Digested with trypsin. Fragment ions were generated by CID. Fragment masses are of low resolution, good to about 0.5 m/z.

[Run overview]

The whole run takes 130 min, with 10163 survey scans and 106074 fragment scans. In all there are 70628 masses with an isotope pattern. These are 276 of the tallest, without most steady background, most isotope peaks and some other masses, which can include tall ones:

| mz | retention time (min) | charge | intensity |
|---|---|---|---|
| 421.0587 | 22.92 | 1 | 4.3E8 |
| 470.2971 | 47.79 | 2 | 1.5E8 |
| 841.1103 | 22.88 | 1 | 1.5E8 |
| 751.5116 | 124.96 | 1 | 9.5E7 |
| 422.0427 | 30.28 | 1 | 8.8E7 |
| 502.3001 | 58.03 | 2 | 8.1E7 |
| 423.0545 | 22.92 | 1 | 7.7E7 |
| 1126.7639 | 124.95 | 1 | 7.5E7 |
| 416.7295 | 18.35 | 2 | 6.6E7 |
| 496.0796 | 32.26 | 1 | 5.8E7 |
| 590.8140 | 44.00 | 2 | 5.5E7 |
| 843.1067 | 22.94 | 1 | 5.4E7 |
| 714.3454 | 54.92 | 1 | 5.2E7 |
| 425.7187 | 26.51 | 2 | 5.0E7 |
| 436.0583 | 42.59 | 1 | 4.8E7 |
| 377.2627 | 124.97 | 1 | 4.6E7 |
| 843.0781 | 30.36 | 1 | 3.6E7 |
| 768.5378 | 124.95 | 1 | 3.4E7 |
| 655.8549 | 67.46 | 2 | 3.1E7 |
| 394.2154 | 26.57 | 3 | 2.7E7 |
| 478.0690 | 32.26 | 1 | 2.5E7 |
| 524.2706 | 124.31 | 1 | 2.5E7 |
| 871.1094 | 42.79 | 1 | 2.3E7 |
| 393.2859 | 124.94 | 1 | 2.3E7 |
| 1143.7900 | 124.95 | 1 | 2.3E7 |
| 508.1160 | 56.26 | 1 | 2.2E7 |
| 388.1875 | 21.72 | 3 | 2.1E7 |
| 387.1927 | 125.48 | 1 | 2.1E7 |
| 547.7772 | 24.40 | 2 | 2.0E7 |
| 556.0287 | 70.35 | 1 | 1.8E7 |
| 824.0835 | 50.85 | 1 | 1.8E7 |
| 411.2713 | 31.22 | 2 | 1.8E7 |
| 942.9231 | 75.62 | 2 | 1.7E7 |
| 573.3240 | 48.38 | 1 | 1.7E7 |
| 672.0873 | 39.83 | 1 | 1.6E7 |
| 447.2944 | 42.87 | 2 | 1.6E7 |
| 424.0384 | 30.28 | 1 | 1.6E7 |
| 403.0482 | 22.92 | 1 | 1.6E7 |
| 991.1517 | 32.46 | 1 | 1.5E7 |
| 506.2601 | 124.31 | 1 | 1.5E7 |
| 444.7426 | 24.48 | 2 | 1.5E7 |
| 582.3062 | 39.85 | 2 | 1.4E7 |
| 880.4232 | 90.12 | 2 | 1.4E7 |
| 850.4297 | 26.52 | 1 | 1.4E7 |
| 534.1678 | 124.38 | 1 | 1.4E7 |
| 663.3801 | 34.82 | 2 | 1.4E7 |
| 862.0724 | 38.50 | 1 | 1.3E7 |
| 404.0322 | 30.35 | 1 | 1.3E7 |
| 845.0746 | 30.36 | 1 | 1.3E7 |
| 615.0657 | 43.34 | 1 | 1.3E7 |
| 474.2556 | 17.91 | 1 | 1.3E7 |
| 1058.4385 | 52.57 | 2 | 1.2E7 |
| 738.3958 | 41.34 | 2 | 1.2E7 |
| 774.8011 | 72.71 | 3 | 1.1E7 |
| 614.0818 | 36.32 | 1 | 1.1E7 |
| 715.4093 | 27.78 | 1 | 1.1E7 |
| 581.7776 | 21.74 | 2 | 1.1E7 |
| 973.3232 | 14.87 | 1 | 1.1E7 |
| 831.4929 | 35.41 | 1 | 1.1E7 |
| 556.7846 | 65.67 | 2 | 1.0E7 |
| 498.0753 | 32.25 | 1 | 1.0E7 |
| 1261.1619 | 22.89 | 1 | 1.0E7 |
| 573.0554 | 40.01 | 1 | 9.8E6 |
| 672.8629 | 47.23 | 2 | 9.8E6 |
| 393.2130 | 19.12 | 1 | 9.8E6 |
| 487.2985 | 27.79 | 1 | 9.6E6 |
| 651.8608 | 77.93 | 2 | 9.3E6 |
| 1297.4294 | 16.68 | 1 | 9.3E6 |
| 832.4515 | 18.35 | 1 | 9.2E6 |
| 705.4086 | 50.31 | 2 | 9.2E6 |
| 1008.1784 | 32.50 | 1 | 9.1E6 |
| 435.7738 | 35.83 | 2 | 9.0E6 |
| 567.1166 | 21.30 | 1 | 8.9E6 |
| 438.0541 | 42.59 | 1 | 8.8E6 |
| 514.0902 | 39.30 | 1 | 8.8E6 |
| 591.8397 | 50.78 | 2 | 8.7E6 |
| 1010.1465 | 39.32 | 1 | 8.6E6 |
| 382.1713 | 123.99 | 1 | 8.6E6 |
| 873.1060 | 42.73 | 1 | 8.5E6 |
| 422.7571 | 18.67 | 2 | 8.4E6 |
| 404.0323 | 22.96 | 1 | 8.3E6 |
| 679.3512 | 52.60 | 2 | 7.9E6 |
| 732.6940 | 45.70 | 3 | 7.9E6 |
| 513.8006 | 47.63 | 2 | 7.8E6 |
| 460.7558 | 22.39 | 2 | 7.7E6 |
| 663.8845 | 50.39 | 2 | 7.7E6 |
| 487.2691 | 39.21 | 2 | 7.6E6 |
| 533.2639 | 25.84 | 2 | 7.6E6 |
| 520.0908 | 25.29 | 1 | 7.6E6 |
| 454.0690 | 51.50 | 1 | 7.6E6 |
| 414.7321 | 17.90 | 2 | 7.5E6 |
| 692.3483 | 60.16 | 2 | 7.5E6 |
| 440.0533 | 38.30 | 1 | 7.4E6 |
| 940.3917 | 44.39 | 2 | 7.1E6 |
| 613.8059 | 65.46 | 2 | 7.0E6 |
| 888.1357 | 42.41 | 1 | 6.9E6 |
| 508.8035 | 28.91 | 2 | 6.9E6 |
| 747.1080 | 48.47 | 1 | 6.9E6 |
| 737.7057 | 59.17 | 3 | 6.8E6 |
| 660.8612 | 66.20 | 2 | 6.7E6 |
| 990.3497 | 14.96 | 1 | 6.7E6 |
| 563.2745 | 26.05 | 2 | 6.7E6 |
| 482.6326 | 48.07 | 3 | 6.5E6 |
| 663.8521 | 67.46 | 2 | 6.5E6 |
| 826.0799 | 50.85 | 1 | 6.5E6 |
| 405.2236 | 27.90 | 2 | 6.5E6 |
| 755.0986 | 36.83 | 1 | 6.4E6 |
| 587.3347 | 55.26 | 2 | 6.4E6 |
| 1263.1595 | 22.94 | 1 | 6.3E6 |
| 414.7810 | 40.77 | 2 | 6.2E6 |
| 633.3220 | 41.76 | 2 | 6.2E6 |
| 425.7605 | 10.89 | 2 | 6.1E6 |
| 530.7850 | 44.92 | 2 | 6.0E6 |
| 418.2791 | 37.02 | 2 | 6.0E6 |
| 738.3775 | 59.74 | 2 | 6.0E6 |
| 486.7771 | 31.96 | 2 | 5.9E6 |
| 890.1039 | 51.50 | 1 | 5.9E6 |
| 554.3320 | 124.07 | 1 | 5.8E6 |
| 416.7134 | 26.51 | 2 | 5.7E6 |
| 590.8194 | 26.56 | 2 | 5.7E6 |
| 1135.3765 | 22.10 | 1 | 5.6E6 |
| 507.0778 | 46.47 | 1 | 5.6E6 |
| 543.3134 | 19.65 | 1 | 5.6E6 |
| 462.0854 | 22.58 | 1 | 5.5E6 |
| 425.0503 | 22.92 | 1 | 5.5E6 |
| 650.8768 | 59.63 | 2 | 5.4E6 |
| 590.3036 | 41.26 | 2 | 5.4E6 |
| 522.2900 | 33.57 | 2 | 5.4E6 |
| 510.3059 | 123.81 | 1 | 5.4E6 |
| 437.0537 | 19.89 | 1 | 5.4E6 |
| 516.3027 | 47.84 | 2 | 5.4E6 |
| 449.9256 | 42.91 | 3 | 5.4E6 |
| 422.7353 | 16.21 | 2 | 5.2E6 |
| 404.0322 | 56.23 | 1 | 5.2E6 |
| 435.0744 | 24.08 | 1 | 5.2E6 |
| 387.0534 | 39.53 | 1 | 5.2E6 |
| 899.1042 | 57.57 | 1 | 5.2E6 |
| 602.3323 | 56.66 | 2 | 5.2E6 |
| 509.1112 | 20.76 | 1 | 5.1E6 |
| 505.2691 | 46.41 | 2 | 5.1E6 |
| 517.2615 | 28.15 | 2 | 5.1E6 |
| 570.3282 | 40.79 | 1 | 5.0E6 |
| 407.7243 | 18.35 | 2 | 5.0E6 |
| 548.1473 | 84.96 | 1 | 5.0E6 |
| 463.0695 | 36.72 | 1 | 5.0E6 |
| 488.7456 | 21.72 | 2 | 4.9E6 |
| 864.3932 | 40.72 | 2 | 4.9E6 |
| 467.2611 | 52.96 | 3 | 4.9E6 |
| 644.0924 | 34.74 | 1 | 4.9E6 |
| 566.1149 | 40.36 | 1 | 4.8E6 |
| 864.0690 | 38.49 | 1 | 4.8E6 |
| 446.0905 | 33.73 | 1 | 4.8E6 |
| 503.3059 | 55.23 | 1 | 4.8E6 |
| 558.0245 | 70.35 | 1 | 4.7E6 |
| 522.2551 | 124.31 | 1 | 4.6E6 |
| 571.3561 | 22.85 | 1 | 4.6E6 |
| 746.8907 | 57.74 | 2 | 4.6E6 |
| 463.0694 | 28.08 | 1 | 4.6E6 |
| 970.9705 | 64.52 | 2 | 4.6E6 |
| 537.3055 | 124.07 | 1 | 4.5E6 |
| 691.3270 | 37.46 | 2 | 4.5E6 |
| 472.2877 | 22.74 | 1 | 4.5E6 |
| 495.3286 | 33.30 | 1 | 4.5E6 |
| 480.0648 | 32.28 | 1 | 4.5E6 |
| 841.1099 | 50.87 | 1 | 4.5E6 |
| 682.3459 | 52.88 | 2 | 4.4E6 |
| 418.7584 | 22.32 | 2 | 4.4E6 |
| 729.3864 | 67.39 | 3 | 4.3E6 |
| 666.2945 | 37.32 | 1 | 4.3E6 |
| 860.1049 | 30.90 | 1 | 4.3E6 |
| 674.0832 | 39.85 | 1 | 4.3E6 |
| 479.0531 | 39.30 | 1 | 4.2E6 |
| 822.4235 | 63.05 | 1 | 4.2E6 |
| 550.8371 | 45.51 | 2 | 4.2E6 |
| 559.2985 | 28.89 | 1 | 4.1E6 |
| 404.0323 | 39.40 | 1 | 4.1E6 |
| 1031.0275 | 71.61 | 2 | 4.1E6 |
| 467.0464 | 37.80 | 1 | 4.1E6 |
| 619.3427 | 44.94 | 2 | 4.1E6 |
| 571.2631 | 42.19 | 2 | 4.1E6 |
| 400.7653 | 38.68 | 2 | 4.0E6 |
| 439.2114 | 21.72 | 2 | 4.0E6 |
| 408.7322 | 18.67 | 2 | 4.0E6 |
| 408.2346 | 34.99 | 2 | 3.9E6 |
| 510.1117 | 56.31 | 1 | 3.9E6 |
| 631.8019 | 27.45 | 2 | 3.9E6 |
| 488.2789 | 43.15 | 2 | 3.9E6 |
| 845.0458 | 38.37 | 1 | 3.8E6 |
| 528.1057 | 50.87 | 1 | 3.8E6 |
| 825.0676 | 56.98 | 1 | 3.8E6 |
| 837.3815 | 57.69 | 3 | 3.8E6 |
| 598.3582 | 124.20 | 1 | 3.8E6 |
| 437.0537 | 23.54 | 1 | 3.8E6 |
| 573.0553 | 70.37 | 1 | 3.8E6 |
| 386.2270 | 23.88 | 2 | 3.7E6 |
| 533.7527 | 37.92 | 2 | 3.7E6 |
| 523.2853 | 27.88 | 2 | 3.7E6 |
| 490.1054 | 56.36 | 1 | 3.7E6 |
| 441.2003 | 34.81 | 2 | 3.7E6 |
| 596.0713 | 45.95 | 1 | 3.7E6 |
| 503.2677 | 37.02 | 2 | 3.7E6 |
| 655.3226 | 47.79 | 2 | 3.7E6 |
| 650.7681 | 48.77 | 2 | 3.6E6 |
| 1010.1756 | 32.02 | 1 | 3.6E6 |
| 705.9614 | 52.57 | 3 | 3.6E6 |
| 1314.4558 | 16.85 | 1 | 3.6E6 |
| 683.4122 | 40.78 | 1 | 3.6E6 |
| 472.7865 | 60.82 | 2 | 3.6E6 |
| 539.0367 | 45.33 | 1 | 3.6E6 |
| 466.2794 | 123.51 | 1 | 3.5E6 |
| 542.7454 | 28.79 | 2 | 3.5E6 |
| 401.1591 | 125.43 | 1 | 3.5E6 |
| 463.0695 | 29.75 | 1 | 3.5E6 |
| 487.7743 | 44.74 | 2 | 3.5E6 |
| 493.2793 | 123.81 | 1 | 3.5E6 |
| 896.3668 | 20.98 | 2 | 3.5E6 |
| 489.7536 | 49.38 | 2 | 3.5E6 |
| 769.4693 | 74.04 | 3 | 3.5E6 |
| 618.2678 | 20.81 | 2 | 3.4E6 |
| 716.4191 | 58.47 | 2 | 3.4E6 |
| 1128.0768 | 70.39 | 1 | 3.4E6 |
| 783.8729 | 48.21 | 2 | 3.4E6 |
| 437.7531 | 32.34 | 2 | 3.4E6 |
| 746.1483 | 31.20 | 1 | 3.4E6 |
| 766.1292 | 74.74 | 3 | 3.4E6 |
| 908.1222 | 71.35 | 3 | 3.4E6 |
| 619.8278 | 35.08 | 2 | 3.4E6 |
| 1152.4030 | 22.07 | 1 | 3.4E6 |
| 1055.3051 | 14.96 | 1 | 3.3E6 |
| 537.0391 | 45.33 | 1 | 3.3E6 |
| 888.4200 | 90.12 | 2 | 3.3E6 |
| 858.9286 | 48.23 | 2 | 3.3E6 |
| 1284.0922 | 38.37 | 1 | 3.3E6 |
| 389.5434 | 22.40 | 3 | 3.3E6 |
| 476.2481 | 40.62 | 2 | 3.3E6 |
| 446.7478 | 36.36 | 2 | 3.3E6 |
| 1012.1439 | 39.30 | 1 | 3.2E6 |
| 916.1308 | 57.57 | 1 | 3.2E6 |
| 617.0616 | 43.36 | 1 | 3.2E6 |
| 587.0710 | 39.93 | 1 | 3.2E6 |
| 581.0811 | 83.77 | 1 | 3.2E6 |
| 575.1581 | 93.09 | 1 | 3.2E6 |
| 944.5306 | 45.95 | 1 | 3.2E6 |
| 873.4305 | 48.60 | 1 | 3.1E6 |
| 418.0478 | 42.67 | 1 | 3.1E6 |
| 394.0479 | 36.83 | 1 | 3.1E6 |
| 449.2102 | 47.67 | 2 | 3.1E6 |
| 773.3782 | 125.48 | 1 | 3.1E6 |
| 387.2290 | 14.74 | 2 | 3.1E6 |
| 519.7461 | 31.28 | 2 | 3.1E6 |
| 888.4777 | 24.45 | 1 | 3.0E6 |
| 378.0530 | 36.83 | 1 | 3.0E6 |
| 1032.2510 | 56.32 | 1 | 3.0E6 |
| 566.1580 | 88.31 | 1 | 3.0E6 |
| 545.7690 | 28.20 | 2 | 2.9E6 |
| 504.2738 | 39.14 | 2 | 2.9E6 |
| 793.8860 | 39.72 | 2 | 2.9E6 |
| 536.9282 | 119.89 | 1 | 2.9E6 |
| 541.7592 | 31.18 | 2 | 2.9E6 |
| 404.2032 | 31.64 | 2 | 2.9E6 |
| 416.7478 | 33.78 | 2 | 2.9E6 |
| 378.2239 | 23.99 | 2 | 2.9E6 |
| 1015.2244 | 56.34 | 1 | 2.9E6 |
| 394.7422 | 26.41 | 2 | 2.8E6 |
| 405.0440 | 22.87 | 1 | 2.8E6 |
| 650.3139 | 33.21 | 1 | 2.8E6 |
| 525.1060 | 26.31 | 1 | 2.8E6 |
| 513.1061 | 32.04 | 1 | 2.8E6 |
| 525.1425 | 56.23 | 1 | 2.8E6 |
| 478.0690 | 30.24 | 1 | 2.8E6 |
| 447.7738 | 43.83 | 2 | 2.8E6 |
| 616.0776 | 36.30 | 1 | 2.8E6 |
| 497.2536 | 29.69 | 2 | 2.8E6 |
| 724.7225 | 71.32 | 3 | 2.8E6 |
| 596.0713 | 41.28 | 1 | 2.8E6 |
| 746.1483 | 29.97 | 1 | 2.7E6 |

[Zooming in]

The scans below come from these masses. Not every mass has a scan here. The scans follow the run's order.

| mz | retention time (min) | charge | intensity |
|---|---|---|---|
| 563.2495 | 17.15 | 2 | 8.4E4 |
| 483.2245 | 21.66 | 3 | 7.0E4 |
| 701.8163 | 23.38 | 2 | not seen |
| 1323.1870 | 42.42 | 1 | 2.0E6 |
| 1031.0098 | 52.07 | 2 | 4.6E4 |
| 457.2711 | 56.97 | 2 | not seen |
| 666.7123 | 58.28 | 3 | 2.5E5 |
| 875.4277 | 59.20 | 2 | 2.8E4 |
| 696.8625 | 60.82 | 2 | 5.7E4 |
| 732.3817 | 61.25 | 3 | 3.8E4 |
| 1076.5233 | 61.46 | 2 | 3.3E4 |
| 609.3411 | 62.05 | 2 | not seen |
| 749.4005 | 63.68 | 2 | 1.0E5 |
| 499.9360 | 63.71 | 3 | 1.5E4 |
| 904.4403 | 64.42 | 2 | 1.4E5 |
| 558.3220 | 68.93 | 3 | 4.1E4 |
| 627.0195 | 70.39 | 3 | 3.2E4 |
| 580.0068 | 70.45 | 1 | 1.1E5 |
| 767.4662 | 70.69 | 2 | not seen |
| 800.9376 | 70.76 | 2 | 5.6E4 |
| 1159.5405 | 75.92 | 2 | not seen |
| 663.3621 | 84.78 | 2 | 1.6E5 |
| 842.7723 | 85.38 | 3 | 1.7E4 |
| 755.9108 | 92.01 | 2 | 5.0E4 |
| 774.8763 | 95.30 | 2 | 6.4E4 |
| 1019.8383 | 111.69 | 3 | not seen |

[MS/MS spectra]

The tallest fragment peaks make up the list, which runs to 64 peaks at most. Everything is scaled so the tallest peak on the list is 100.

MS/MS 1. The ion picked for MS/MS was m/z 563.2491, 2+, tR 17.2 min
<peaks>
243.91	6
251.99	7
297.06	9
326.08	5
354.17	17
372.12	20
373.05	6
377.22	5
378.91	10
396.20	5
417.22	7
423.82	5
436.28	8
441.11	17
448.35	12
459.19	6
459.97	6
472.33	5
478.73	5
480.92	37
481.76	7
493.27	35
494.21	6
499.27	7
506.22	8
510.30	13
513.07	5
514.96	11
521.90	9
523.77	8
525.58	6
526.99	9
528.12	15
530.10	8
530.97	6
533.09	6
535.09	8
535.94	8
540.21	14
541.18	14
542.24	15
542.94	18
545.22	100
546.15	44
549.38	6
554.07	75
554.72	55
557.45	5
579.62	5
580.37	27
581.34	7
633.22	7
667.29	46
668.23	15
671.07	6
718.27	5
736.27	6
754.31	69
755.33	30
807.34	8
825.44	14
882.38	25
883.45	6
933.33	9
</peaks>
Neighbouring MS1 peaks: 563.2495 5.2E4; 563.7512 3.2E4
Peaks accounted for:
- 354.17: b5-H2O+
- 372.12: b5+
- 373.05: b5+ M+1
- 436.28: y4+
- 441.11: b6-H2O+
- 459.19: b6+
- 493.27: y5+
- 494.21: y5+ M+1
- 506.22: y11++
- 528.12: b7-H2O+
- 554.07: precursor-H2O++
- 580.37: y6+
- 581.34: y6+ M+1
- 633.22: b8+
- 667.29: y7+
- 668.23: y7+ M+1
- 736.27: y8-H2O+
- 754.31: y8+
- 755.33: y8+ M+1
- 807.34: y9-H2O+
- 825.44: y9+
- 882.38: y10+
- 883.45: y10+ M+1
- 933.33: b12-H2O+
Sequence: GGEGASSSGGGFR
ID confidence: 99%

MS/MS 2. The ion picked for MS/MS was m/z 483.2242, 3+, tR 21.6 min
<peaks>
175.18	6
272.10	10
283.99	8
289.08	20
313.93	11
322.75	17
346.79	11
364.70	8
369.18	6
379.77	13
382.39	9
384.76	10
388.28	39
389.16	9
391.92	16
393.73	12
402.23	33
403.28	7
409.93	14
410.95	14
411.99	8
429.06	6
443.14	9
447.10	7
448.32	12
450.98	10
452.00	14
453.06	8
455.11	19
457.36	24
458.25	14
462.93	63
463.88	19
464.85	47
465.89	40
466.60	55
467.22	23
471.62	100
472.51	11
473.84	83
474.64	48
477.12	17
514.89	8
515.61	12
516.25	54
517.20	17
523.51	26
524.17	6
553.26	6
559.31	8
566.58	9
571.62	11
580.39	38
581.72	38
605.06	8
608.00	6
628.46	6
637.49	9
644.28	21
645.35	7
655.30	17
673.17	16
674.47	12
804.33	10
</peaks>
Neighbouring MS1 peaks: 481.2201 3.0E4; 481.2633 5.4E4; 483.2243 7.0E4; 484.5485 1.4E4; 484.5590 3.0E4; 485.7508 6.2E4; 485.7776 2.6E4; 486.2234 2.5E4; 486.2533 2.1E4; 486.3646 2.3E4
Peaks accounted for:
- 175.18: y1+
- 272.10: y2-NH3+
- 289.08: y2+
- 322.75: y5++
- 388.28: y6++
- 393.73: b6-H2O++
- 402.23: y3+
- 403.28: y3+ M+1
- 466.60: b7++
- 516.25: y4+
- 524.17: b8++
- 580.39: b9++
- 581.72: y9++
- 637.49: b10++
- 644.28: y5+
- 645.35: y5+ M+1
- 673.17: b5+
- 804.33: b6+
Sequence: EREEEMQNLNR
ID confidence: 50%
Alternative assignments: EREEEMQNINR (prob. 50%)
Mass alone cannot separate the I and L versions.

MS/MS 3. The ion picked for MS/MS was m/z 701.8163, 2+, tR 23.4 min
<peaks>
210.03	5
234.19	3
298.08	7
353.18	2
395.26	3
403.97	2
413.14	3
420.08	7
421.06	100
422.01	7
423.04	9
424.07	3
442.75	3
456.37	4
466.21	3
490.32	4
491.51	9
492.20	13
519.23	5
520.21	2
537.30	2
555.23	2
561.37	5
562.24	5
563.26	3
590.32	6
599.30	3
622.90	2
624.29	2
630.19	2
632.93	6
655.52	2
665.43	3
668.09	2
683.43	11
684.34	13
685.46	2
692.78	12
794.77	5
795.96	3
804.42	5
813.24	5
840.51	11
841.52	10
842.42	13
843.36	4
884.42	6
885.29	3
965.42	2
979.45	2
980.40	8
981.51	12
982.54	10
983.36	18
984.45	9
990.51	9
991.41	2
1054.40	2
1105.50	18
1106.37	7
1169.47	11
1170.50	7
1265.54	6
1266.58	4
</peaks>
Peaks accounted for:
- 234.19: y2+
- 298.08: b2+
- 413.14: b3+
- 420.08: y4+
- 492.20: b9++
- 519.23: y5+
- 520.21: y5+ M+1
- 590.32: y6+
- 599.30: b5+
- 692.78: precursor-H2O++
- 804.42: y8+
- 813.24: b7+
- 884.42: b8+
- 885.29: b8+ M+1
- 965.42: b9-H2O+
- 983.36: b9+
- 984.45: b9+ M+1
- 990.51: y10+
- 991.41: y10+ M+1
- 1054.40: b10+
- 1105.50: y11+
- 1106.37: y11+ M+1
- 1169.47: b11+
- 1170.50: b11+ M+1
- 1265.54: y12+
- 1266.58: y12+ M+1
Sequence: HC[Carbamidomethyl]DGETLAVADSK
ID confidence: 99%

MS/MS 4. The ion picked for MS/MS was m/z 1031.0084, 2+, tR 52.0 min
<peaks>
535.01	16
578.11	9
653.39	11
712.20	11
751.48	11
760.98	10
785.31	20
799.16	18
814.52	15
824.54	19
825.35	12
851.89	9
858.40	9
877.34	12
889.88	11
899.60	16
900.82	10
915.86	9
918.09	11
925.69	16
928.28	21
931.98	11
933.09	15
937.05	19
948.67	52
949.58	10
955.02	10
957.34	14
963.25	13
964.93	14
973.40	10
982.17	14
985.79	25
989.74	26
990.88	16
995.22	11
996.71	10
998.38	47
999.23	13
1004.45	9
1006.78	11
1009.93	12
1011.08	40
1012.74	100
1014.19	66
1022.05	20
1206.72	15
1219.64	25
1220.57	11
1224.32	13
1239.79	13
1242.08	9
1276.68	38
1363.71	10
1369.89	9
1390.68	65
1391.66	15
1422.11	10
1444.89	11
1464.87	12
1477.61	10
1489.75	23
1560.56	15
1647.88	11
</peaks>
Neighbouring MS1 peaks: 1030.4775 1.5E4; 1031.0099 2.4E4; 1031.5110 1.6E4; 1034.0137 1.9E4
Peaks accounted for:
- 653.39: b8-H2O+
- 712.20: y6+
- 785.31: b9+
- 824.54: y16++
- 937.05: y19++
- 1022.05: precursor-H2O++
- 1219.64: y11+
- 1220.57: y11+ M+1
- 1276.68: y12+
- 1390.68: y13+
- 1391.66: y13+ M+1
- 1464.87: b16+
- 1489.75: y14+
- 1647.88: y16+
Sequence: STGPASAVNGPVPTIDASYEK
ID confidence: 99%

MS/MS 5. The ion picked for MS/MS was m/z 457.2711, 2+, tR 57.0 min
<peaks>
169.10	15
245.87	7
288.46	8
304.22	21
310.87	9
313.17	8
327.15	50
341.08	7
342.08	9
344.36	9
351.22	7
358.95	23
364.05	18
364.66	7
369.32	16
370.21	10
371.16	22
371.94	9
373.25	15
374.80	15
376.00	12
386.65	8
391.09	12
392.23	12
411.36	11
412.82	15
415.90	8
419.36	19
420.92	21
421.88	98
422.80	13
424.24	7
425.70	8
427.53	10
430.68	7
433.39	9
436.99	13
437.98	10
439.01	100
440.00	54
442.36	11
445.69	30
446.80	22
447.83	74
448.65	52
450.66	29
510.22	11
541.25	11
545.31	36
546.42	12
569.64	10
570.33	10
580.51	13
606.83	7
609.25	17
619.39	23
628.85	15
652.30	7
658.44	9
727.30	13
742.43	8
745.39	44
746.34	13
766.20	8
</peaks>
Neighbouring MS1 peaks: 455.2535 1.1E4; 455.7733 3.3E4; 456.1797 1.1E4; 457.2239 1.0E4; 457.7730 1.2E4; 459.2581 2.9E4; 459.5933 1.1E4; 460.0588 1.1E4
Peaks accounted for:
- 169.10: b2+
- 351.22: b4-H2O+
- 373.25: y3+
- 421.88: y8++
- 541.25: b6+
- 545.31: y5+
- 546.42: y5+ M+1
- 658.44: y6+
- 745.39: y7+
- 746.34: y7+ M+1
Sequence: APSLGDLLK
ID confidence: 99%

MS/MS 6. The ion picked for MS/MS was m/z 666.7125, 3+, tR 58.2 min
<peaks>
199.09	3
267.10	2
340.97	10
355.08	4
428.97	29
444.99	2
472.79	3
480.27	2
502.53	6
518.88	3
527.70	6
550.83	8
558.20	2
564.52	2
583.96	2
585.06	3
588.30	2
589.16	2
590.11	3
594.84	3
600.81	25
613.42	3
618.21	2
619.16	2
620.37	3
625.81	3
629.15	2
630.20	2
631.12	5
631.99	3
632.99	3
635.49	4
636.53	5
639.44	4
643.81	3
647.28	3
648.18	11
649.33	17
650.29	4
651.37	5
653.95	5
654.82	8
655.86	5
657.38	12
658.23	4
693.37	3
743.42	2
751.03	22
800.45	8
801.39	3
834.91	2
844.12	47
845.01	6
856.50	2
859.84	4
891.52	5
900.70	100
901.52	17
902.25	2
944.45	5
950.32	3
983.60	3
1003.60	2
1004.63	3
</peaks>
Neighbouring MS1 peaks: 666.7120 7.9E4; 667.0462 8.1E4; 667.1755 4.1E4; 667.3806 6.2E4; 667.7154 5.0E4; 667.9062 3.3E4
Peaks accounted for:
- 199.09: b2+
- 472.79: y10++
- 550.83: y11++
- 588.30: y6+
- 600.81: y18+++
- 613.42: b6+
- 693.37: y14++
- 751.03: y15++
- 800.45: y16++
- 844.12: y17++
- 900.70: y18++
- 944.45: y10+
Sequence: VVISVDDGIRPGTTLSGLAK
ID confidence: 99%

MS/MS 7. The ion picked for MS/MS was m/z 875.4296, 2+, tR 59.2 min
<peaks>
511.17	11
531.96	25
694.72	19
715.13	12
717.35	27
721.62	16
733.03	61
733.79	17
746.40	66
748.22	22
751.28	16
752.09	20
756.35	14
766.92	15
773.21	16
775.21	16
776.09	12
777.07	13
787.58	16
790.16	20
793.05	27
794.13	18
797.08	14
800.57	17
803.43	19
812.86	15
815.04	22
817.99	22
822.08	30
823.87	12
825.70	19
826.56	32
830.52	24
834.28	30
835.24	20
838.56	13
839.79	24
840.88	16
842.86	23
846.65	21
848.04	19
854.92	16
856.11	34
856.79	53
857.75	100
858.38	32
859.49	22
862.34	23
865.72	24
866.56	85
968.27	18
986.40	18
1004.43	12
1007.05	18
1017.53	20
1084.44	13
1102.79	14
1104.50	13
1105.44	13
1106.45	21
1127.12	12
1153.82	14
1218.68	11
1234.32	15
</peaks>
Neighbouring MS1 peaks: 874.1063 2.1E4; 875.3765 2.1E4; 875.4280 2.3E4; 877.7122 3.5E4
Peaks accounted for:
- 531.96: b5+ or y4+
- 715.13: b7-H2O+
- 733.03: b7+
- 746.40: y6+
- 775.21: y14++
- 790.16: b8+
- 866.56: precursor-H2O++
- 1017.53: y9+
- 1104.50: y10+
- 1105.44: b11+
Sequence: SLDTDNSGTITLDELR
ID confidence: 99%

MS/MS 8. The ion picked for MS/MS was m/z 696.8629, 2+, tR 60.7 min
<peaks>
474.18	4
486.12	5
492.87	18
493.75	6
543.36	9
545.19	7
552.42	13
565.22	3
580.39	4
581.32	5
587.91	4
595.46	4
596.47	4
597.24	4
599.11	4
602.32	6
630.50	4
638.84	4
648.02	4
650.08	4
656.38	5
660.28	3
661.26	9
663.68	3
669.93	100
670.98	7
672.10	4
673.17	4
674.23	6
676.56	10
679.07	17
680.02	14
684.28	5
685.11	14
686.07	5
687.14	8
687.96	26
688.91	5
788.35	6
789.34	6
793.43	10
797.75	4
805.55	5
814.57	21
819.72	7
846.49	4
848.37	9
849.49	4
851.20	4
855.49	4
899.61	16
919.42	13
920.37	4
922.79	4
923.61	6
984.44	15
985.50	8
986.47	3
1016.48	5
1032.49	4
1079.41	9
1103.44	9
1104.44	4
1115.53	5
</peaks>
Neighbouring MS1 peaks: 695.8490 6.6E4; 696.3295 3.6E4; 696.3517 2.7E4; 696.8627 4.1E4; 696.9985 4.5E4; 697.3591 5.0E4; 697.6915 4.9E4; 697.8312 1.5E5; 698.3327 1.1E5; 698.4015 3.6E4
Peaks accounted for:
- 474.18: b5+
- 543.36: y11-H2O++
- 545.19: b6+
- 552.42: y11++
- 660.28: b7+
- 661.26: y13++
- 687.96: precursor-H2O++
- 789.34: b8+
- 848.37: y8+
- 849.49: y8+ M+1
- 919.42: y9+
- 920.37: y9+ M+1
- 1016.48: b11+
- 1032.49: y10+
- 1103.44: y11+
- 1104.44: y11+ M+1
- 1115.53: b12+
Sequence: AFAALADEGGLVMK
ID confidence: 99%

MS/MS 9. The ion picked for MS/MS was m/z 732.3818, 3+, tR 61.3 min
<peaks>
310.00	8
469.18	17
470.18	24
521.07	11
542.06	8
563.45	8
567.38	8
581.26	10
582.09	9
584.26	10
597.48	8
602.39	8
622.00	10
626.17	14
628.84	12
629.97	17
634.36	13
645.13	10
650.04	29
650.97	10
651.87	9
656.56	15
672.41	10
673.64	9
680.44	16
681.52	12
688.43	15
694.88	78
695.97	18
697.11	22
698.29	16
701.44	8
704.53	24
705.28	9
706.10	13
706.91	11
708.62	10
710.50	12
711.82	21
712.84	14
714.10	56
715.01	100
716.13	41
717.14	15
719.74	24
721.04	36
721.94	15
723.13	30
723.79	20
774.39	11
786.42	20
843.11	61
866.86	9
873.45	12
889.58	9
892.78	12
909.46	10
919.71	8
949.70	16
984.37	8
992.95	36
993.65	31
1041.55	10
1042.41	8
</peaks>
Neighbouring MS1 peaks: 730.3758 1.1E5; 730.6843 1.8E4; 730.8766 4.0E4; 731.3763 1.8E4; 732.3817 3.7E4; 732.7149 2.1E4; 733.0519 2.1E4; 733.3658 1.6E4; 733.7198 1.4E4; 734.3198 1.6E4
Peaks accounted for:
- 469.18: b9++
- 597.48: y5+
- 629.97: y10++
- 680.44: y11++
- 694.88: y18+++
- 710.50: y6+
- 786.42: y13++
- 843.11: y14++
- 873.45: y7+
- 892.78: y15++
- 949.70: y16++
- 992.95: y17++
- 1041.55: y18++
Sequence: LPSNVLDPTRNDYIYSSIK
ID confidence: 95%

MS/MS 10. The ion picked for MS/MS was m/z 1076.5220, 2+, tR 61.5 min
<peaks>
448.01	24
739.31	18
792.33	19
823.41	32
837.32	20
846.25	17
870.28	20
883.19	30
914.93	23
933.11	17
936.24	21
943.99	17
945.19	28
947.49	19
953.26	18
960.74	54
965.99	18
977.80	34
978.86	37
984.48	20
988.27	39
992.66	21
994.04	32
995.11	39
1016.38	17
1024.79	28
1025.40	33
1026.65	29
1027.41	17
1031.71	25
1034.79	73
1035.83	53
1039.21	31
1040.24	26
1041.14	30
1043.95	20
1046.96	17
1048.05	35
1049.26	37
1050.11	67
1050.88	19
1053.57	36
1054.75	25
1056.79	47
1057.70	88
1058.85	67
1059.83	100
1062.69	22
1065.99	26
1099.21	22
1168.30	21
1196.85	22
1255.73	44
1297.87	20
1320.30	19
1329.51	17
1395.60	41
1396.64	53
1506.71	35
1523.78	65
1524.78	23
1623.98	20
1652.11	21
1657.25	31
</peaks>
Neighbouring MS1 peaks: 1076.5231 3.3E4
Peaks accounted for:
- 739.31: b8-H2O+
- 823.41: y7+
- 947.49: y18++
- 984.48: b11+
- 1048.05: y20++
- 1053.57: y9+
- 1054.75: y9+ M+1
- 1329.51: b14+
- 1395.60: y13+
- 1523.78: y14+
- 1524.78: y14+ M+1
Sequence: GSNAEAVQGGLDTESYELLAK
ID confidence: 90%

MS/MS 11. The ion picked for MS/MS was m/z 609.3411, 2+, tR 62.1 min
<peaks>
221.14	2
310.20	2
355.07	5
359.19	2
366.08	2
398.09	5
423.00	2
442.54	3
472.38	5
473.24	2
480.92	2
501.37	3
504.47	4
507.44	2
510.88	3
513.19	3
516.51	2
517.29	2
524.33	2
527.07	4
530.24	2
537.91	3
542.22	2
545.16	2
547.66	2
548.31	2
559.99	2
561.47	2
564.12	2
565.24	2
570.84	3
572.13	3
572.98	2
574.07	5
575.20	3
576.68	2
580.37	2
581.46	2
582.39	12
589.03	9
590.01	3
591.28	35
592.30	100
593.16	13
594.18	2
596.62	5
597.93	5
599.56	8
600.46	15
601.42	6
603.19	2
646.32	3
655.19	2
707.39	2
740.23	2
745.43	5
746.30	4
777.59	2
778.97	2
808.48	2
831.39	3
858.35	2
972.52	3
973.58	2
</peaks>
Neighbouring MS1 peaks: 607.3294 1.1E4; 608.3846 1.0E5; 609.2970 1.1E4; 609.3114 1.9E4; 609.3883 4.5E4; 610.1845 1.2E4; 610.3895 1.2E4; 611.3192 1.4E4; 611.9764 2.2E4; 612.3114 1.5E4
Peaks accounted for:
- 359.19: b3+
- 472.38: b4+
- 545.16: y5+
- 599.56: precursor-H2O++
- 646.32: y6+
- 745.43: y7+
- 972.52: y9+
- 973.58: y9+ M+1
Sequence: LMNIVTEIAGR selected as M+1
ID confidence: 50%
Alternative assignments: something else (prob. 50%)

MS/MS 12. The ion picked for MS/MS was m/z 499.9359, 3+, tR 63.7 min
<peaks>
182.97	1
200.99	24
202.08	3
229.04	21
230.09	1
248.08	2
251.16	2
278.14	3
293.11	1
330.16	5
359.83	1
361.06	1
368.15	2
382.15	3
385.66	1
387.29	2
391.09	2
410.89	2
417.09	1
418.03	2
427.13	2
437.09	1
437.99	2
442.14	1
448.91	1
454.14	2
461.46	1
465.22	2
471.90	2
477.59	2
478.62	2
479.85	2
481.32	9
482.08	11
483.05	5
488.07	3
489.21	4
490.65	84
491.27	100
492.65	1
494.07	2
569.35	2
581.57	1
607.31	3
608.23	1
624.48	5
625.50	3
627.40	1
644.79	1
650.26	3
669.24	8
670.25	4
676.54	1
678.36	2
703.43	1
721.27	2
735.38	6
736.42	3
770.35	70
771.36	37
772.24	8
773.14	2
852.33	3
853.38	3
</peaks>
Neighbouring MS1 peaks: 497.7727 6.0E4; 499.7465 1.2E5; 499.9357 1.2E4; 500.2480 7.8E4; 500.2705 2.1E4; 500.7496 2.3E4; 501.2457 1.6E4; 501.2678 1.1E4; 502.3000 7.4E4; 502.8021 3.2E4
Peaks accounted for:
- 382.15: b7++
- 410.89: b8++
- 607.31: y5+
- 608.23: y5+ M+1
- 624.48: y12++
- 650.26: b6+
- 678.36: y6+
- 735.38: y7+
- 736.42: y7+ M+1
Sequence: SYSPSQIGAFVLTK
ID confidence: 90%

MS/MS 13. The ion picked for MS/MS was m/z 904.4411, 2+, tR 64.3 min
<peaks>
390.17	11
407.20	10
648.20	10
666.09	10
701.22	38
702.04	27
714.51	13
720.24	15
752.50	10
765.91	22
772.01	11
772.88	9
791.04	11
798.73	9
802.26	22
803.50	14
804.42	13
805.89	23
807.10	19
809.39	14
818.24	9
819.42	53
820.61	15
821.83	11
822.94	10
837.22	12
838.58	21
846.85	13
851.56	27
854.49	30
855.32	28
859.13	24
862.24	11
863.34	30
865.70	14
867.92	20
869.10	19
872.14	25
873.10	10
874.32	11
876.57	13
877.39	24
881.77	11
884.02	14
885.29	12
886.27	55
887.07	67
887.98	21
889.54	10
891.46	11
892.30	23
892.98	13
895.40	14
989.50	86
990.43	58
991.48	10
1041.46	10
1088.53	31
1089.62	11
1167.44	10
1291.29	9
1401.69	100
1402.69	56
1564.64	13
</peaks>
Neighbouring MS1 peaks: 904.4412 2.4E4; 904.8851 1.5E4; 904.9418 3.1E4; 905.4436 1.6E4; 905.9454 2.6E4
Peaks accounted for:
- 390.17: b3-NH3+
- 407.20: b3+
- 701.22: y13++
- 720.24: b6+
- 765.91: y14++
- 802.26: b7-NH3+
- 819.42: b7+
- 820.61: b7+ M+1
- 892.30: y8+
- 895.40: precursor-H2O++
- 989.50: y9+
- 990.43: y9+ M+1
- 1088.53: y10+
- 1089.62: y10+ M+1
- 1401.69: y13+
- 1402.69: y13+ M+1
- 1564.64: b14+
Sequence: NYEPSEVPFDISSVPK
ID confidence: 90%

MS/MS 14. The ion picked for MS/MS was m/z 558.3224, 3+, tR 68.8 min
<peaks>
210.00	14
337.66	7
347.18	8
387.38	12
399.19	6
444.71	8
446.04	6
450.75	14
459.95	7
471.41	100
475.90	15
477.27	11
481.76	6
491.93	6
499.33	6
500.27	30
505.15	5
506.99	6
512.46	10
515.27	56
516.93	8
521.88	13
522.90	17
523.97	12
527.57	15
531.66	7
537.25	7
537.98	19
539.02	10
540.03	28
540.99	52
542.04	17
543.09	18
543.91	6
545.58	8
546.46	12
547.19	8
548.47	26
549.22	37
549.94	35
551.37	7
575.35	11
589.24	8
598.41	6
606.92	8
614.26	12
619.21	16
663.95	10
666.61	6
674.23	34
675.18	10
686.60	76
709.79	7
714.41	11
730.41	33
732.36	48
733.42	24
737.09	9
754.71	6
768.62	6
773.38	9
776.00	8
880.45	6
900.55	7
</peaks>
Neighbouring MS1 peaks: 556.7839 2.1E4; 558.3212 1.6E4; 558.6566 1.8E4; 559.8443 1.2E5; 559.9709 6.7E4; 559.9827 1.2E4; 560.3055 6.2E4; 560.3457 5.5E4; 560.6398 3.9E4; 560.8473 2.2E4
Peaks accounted for:
- 337.66: y6++
- 347.18: y3+
- 387.38: y7++
- 446.04: y4+
- 450.75: b8++
- 471.41: y9++
- 500.27: b9++
- 540.99: b10-H2O++
- 549.94: b10++
- 575.35: y5+
- 614.26: b11++
- 619.21: b5+
- 663.95: b12++
- 674.23: y6+
- 675.18: y6+ M+1
- 714.41: b13++ or b6-H2O+
- 732.36: b6+
- 733.42: b6+ M+1
- 773.38: y7+
- 900.55: b8+
Sequence: KDDFLLPAVVEVTVK
ID confidence: 99%

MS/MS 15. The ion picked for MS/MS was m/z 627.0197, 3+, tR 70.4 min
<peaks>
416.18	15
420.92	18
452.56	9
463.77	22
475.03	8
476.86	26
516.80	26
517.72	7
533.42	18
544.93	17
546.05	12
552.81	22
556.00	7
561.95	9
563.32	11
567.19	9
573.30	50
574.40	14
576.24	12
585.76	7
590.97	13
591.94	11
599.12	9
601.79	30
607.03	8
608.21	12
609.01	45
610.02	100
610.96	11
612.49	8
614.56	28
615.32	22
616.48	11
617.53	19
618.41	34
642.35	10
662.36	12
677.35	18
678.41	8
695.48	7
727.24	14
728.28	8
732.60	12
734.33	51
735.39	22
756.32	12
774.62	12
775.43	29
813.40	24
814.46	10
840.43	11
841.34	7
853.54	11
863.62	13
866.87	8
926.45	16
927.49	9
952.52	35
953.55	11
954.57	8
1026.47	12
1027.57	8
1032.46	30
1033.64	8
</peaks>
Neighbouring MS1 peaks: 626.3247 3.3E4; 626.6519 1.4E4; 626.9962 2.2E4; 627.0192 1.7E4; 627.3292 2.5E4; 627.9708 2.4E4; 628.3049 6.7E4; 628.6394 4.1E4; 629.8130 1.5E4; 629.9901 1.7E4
Peaks accounted for:
- 416.18: y4+
- 463.77: b8++
- 476.86: y9++
- 533.42: y10++
- 561.95: b10++
- 610.02: b11-H2O++
- 642.35: y6+
- 734.33: y13++
- 756.32: y7+
- 813.40: b7+
- 814.46: b7+ M+1
- 840.43: y15++
- 866.87: b16++
- 926.45: b8+
- 927.49: b8+ M+1
- 952.52: y9+
- 953.55: y9+ M+1
Sequence: VVLVEC[Carbamidomethyl]ILPVNPEATPK selected as M+1
ID confidence: 99%

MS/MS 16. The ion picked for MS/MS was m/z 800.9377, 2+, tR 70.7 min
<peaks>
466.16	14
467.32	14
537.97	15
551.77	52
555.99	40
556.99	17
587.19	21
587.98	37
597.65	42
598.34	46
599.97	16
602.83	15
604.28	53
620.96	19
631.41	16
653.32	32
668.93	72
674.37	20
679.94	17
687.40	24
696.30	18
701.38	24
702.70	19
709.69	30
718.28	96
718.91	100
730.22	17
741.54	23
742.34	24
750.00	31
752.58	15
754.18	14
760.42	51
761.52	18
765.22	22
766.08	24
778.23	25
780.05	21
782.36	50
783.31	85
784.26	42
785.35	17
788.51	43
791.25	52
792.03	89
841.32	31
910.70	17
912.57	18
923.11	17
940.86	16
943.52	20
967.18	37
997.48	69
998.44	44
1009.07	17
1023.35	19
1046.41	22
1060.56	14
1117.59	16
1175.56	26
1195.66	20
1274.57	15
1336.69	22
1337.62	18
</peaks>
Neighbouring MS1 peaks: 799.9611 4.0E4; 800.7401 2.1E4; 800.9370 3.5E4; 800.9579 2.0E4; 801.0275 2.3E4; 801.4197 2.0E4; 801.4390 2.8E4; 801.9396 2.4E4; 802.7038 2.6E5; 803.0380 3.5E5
Peaks accounted for:
- 604.28: y5+
- 668.93: b12++
- 742.34: b7+
- 760.42: y6+
- 761.52: y6+ M+1
- 792.03: precursor-H2O++
- 841.32: b8+
- 997.48: b9+
- 998.44: b9+ M+1
- 1060.56: y9+
- 1175.56: y10+
- 1274.57: y11+
- 1336.69: b12+
- 1337.62: b12+ M+1
Sequence: VNLVDSNVRPLEVF
ID confidence: 99%

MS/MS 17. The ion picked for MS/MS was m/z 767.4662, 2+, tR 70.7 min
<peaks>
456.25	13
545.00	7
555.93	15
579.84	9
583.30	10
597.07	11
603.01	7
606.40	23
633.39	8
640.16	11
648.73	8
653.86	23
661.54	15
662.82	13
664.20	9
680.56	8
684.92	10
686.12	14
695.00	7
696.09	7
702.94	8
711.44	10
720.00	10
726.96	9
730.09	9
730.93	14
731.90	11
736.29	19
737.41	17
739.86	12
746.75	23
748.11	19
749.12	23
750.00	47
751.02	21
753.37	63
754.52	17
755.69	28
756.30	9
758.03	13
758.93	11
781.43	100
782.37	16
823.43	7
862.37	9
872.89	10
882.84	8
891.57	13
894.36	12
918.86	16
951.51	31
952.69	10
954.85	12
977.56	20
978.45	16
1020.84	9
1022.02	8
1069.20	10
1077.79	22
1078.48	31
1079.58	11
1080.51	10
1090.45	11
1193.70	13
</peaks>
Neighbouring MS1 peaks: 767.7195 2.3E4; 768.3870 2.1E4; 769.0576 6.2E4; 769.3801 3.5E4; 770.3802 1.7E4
Peaks accounted for:
- 456.25: y4+
- 583.30: b5+
- 640.16: b6+
- 661.54: y12++
- 736.29: b7-NH3+
- 753.37: b7+
- 754.52: b7+ M+1
- 781.43: y7+
- 782.37: y7+ M+1
- 894.36: y8+
- 951.51: y9+
- 952.69: y9+ M+1
- 1078.48: b10+
- 1079.58: b10+ M+1
- 1193.70: y11+
Sequence: VLQLEGIPVEPVLK
ID confidence: 99%

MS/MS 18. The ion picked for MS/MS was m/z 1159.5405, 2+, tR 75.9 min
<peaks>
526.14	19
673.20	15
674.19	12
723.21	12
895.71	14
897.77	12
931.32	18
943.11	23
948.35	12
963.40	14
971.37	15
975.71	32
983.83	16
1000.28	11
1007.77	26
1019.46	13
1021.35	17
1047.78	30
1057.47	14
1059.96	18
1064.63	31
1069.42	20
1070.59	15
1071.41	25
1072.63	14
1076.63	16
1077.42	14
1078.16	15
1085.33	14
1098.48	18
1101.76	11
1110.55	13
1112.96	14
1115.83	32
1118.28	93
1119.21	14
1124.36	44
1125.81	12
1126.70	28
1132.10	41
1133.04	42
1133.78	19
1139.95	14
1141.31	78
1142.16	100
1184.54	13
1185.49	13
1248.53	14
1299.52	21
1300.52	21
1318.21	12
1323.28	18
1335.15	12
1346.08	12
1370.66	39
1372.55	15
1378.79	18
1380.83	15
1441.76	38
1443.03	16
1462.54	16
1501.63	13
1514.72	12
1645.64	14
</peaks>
Peaks accounted for:
- 526.14: b4-NH3+
- 673.20: y7+ or b5-NH3+
- 1000.28: b9-H2O+
- 1069.42: y11+
- 1070.59: y11+ M+1
- 1184.54: y12+
- 1248.53: b11+
- 1299.52: y13+
- 1300.52: y13+ M+1
- 1370.66: y14+
- 1441.76: y15+
Sequence: QVWEFDAAADDPDALAAVDAAR selected as M+1
ID confidence: 90%

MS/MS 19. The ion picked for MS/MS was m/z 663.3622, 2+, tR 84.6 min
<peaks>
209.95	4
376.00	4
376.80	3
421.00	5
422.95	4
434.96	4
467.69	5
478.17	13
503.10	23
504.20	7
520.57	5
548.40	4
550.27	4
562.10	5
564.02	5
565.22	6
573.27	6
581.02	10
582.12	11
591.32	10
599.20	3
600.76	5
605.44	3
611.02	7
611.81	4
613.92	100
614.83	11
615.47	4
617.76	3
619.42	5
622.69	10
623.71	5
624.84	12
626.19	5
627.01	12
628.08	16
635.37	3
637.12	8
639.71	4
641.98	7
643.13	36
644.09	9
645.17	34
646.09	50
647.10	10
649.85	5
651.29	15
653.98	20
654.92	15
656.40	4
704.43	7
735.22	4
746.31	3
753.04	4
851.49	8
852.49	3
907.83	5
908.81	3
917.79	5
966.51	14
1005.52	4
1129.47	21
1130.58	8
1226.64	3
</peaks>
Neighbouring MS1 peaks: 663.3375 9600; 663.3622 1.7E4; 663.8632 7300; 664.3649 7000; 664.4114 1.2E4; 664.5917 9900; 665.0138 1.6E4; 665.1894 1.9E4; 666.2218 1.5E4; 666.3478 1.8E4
Peaks accounted for:
- 478.17: y4+
- 573.27: y5-H2O+
- 591.32: y5+
- 613.92: y10++
- 704.43: y6+
- 735.22: b6+
- 851.49: y7+
- 852.49: y7+ M+1
- 966.51: y8+
- 1129.47: y9+
- 1130.58: y9+ M+1
- 1226.64: y10+
Sequence: VPYDFLISLMK
ID confidence: 99%

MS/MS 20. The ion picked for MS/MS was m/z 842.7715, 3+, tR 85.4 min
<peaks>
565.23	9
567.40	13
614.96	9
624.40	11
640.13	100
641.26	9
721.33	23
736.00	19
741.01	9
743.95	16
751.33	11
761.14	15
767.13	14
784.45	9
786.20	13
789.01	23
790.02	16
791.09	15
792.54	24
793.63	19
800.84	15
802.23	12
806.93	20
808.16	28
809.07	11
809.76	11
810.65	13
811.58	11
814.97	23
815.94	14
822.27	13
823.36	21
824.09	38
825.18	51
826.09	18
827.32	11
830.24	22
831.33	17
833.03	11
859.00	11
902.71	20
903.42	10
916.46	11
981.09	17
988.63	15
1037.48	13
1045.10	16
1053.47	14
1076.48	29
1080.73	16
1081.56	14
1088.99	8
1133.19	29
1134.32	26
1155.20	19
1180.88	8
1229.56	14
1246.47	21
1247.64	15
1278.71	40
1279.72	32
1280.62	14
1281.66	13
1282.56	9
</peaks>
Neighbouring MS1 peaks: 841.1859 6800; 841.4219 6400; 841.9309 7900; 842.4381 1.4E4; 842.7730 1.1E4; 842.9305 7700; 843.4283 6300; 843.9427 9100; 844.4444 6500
Peaks accounted for:
- 565.23: y5+
- 567.40: b11++
- 640.13: y11++
- 721.33: b7+
- 792.54: y7+
- 808.16: b8+
- 809.07: b8+ M+1
- 810.65: y14++ or b15++
- 859.00: y15++
- 902.71: y16++
- 988.63: y18++
- 1045.10: b19++
- 1080.73: b20++
- 1246.47: b12+
- 1247.64: b12+ M+1
- 1278.71: y11+
- 1279.72: y11+ M+1
Sequence: LSNYAATSPEVLPEFLQVEAFAK selected as M+2
ID confidence: 90%

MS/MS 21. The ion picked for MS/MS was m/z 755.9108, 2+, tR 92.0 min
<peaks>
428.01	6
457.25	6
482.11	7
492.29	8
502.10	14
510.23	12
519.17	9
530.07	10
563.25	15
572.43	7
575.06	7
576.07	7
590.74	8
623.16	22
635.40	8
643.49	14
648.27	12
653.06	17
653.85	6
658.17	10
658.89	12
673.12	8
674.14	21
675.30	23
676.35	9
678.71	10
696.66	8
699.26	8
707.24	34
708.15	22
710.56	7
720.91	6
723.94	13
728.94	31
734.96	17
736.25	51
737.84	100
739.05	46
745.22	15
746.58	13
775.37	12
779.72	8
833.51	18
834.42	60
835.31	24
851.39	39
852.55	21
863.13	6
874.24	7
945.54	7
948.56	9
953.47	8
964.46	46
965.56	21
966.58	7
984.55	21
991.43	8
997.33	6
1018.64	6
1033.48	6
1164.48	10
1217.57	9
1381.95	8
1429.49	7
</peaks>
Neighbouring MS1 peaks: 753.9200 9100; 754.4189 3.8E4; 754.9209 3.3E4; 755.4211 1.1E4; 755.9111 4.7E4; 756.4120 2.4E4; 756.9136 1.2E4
Peaks accounted for:
- 492.29: y4-H2O+
- 510.23: y4+
- 519.17: a5+
- 530.07: b5-NH3+
- 623.16: y5+
- 699.26: y12++
- 736.25: y6+
- 746.58: precursor-H2O++
- 775.37: b7+
- 851.39: y7+
- 852.55: y7+ M+1
- 964.46: y8+
- 965.56: y8+ M+1
- 1164.48: b10+
Sequence: LGDNFLDLLYSIK
ID confidence: 99%

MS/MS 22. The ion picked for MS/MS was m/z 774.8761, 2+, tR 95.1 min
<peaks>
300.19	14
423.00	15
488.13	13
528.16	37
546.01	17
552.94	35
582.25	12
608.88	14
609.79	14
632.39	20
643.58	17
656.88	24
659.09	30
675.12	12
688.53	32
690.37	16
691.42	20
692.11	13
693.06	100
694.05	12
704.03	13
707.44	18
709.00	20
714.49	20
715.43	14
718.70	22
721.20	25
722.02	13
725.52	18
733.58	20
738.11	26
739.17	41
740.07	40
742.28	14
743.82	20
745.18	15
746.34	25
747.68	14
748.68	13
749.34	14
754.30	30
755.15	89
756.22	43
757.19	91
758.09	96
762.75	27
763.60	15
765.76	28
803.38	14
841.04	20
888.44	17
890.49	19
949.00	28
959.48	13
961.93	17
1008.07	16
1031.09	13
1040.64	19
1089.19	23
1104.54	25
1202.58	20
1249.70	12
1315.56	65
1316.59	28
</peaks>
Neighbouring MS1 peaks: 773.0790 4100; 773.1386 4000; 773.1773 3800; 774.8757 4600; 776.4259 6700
Peaks accounted for:
- 300.19: b3+
- 528.16: b5+
- 659.09: b6+
- 690.37: y6+
- 746.34: b7+
- 765.76: precursor-H2O++
- 803.38: y7+
- 890.49: y8+
- 1089.19: b10+
- 1202.58: b11+
- 1249.70: y11+
- 1315.56: b12+
- 1316.59: b12+ M+1
Sequence: [Acetyl]-ADALDMSLDDLISK
ID confidence: 99%

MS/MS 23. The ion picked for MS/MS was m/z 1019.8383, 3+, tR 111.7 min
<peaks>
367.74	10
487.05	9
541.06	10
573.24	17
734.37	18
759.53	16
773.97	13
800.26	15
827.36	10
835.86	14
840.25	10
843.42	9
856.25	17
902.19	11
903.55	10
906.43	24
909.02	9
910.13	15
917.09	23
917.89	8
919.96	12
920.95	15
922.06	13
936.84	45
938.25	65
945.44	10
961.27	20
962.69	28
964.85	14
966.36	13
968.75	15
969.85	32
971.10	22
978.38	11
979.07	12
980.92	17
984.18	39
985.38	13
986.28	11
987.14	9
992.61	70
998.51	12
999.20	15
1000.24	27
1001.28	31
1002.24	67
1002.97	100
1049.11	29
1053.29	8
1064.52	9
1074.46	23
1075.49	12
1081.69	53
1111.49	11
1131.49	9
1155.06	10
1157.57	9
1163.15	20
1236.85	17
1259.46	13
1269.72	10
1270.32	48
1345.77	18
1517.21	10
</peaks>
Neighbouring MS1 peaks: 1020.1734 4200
Peaks accounted for:
- 573.24: y7+
- 906.43: y19++
- 961.27: b8+
- 992.61: y21++
- 1049.11: y22++
- 1074.46: b9+
- 1075.49: b9+ M+1
- 1131.49: b10+
- 1163.15: y24++ or b21-H2O++
- 1236.85: y25++
- 1269.72: b24-H2O++
- 1345.77: b12+
Sequence: [Acetyl]-TSLNQFDLLGDVDNDDPSQLLAAAAAAAAK
ID confidence: 90%

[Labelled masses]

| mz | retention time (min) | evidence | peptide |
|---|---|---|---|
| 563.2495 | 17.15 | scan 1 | GGEGASSSGGGFR |
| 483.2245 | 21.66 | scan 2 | EREEEMQNLNR (I or L uncertain) |
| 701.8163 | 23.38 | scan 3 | HC[Carbamidomethyl]DGETLAVADSK |
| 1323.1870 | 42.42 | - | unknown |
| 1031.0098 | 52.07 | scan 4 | STGPASAVNGPVPTIDASYEK |
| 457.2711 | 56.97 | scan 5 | APSLGDLLK |
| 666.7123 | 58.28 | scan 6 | VVISVDDGIRPGTTLSGLAK |
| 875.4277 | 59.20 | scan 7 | SLDTDNSGTITLDELR |
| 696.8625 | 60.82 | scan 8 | AFAALADEGGLVMK |
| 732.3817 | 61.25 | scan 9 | LPSNVLDPTRNDYIYSSIK |
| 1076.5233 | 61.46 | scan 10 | GSNAEAVQGGLDTESYELLAK |
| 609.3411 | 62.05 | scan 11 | LMNIVTEIAGR selected as M+1 (uncertain) |
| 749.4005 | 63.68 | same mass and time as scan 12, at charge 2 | SYSPSQIGAFVLTK |
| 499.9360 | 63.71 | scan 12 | SYSPSQIGAFVLTK |
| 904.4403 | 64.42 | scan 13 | NYEPSEVPFDISSVPK |
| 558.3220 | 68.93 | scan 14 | KDDFLLPAVVEVTVK |
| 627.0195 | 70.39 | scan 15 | VVLVEC[Carbamidomethyl]ILPVNPEATPK selected as M+1 |
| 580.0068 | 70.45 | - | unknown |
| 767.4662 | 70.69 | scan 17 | VLQLEGIPVEPVLK |
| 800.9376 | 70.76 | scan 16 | VNLVDSNVRPLEVF |
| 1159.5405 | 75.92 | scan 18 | QVWEFDAAADDPDALAAVDAAR selected as M+1 |
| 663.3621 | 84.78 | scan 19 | VPYDFLISLMK |
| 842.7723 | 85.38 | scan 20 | LSNYAATSPEVLPEFLQVEAFAK selected as M+2 |
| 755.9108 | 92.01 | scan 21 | LGDNFLDLLYSIK |
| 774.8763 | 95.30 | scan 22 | [Acetyl]-ADALDMSLDDLISK |
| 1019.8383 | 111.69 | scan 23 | [Acetyl]-TSLNQFDLLGDVDNDDPSQLLAAAAAAAAK |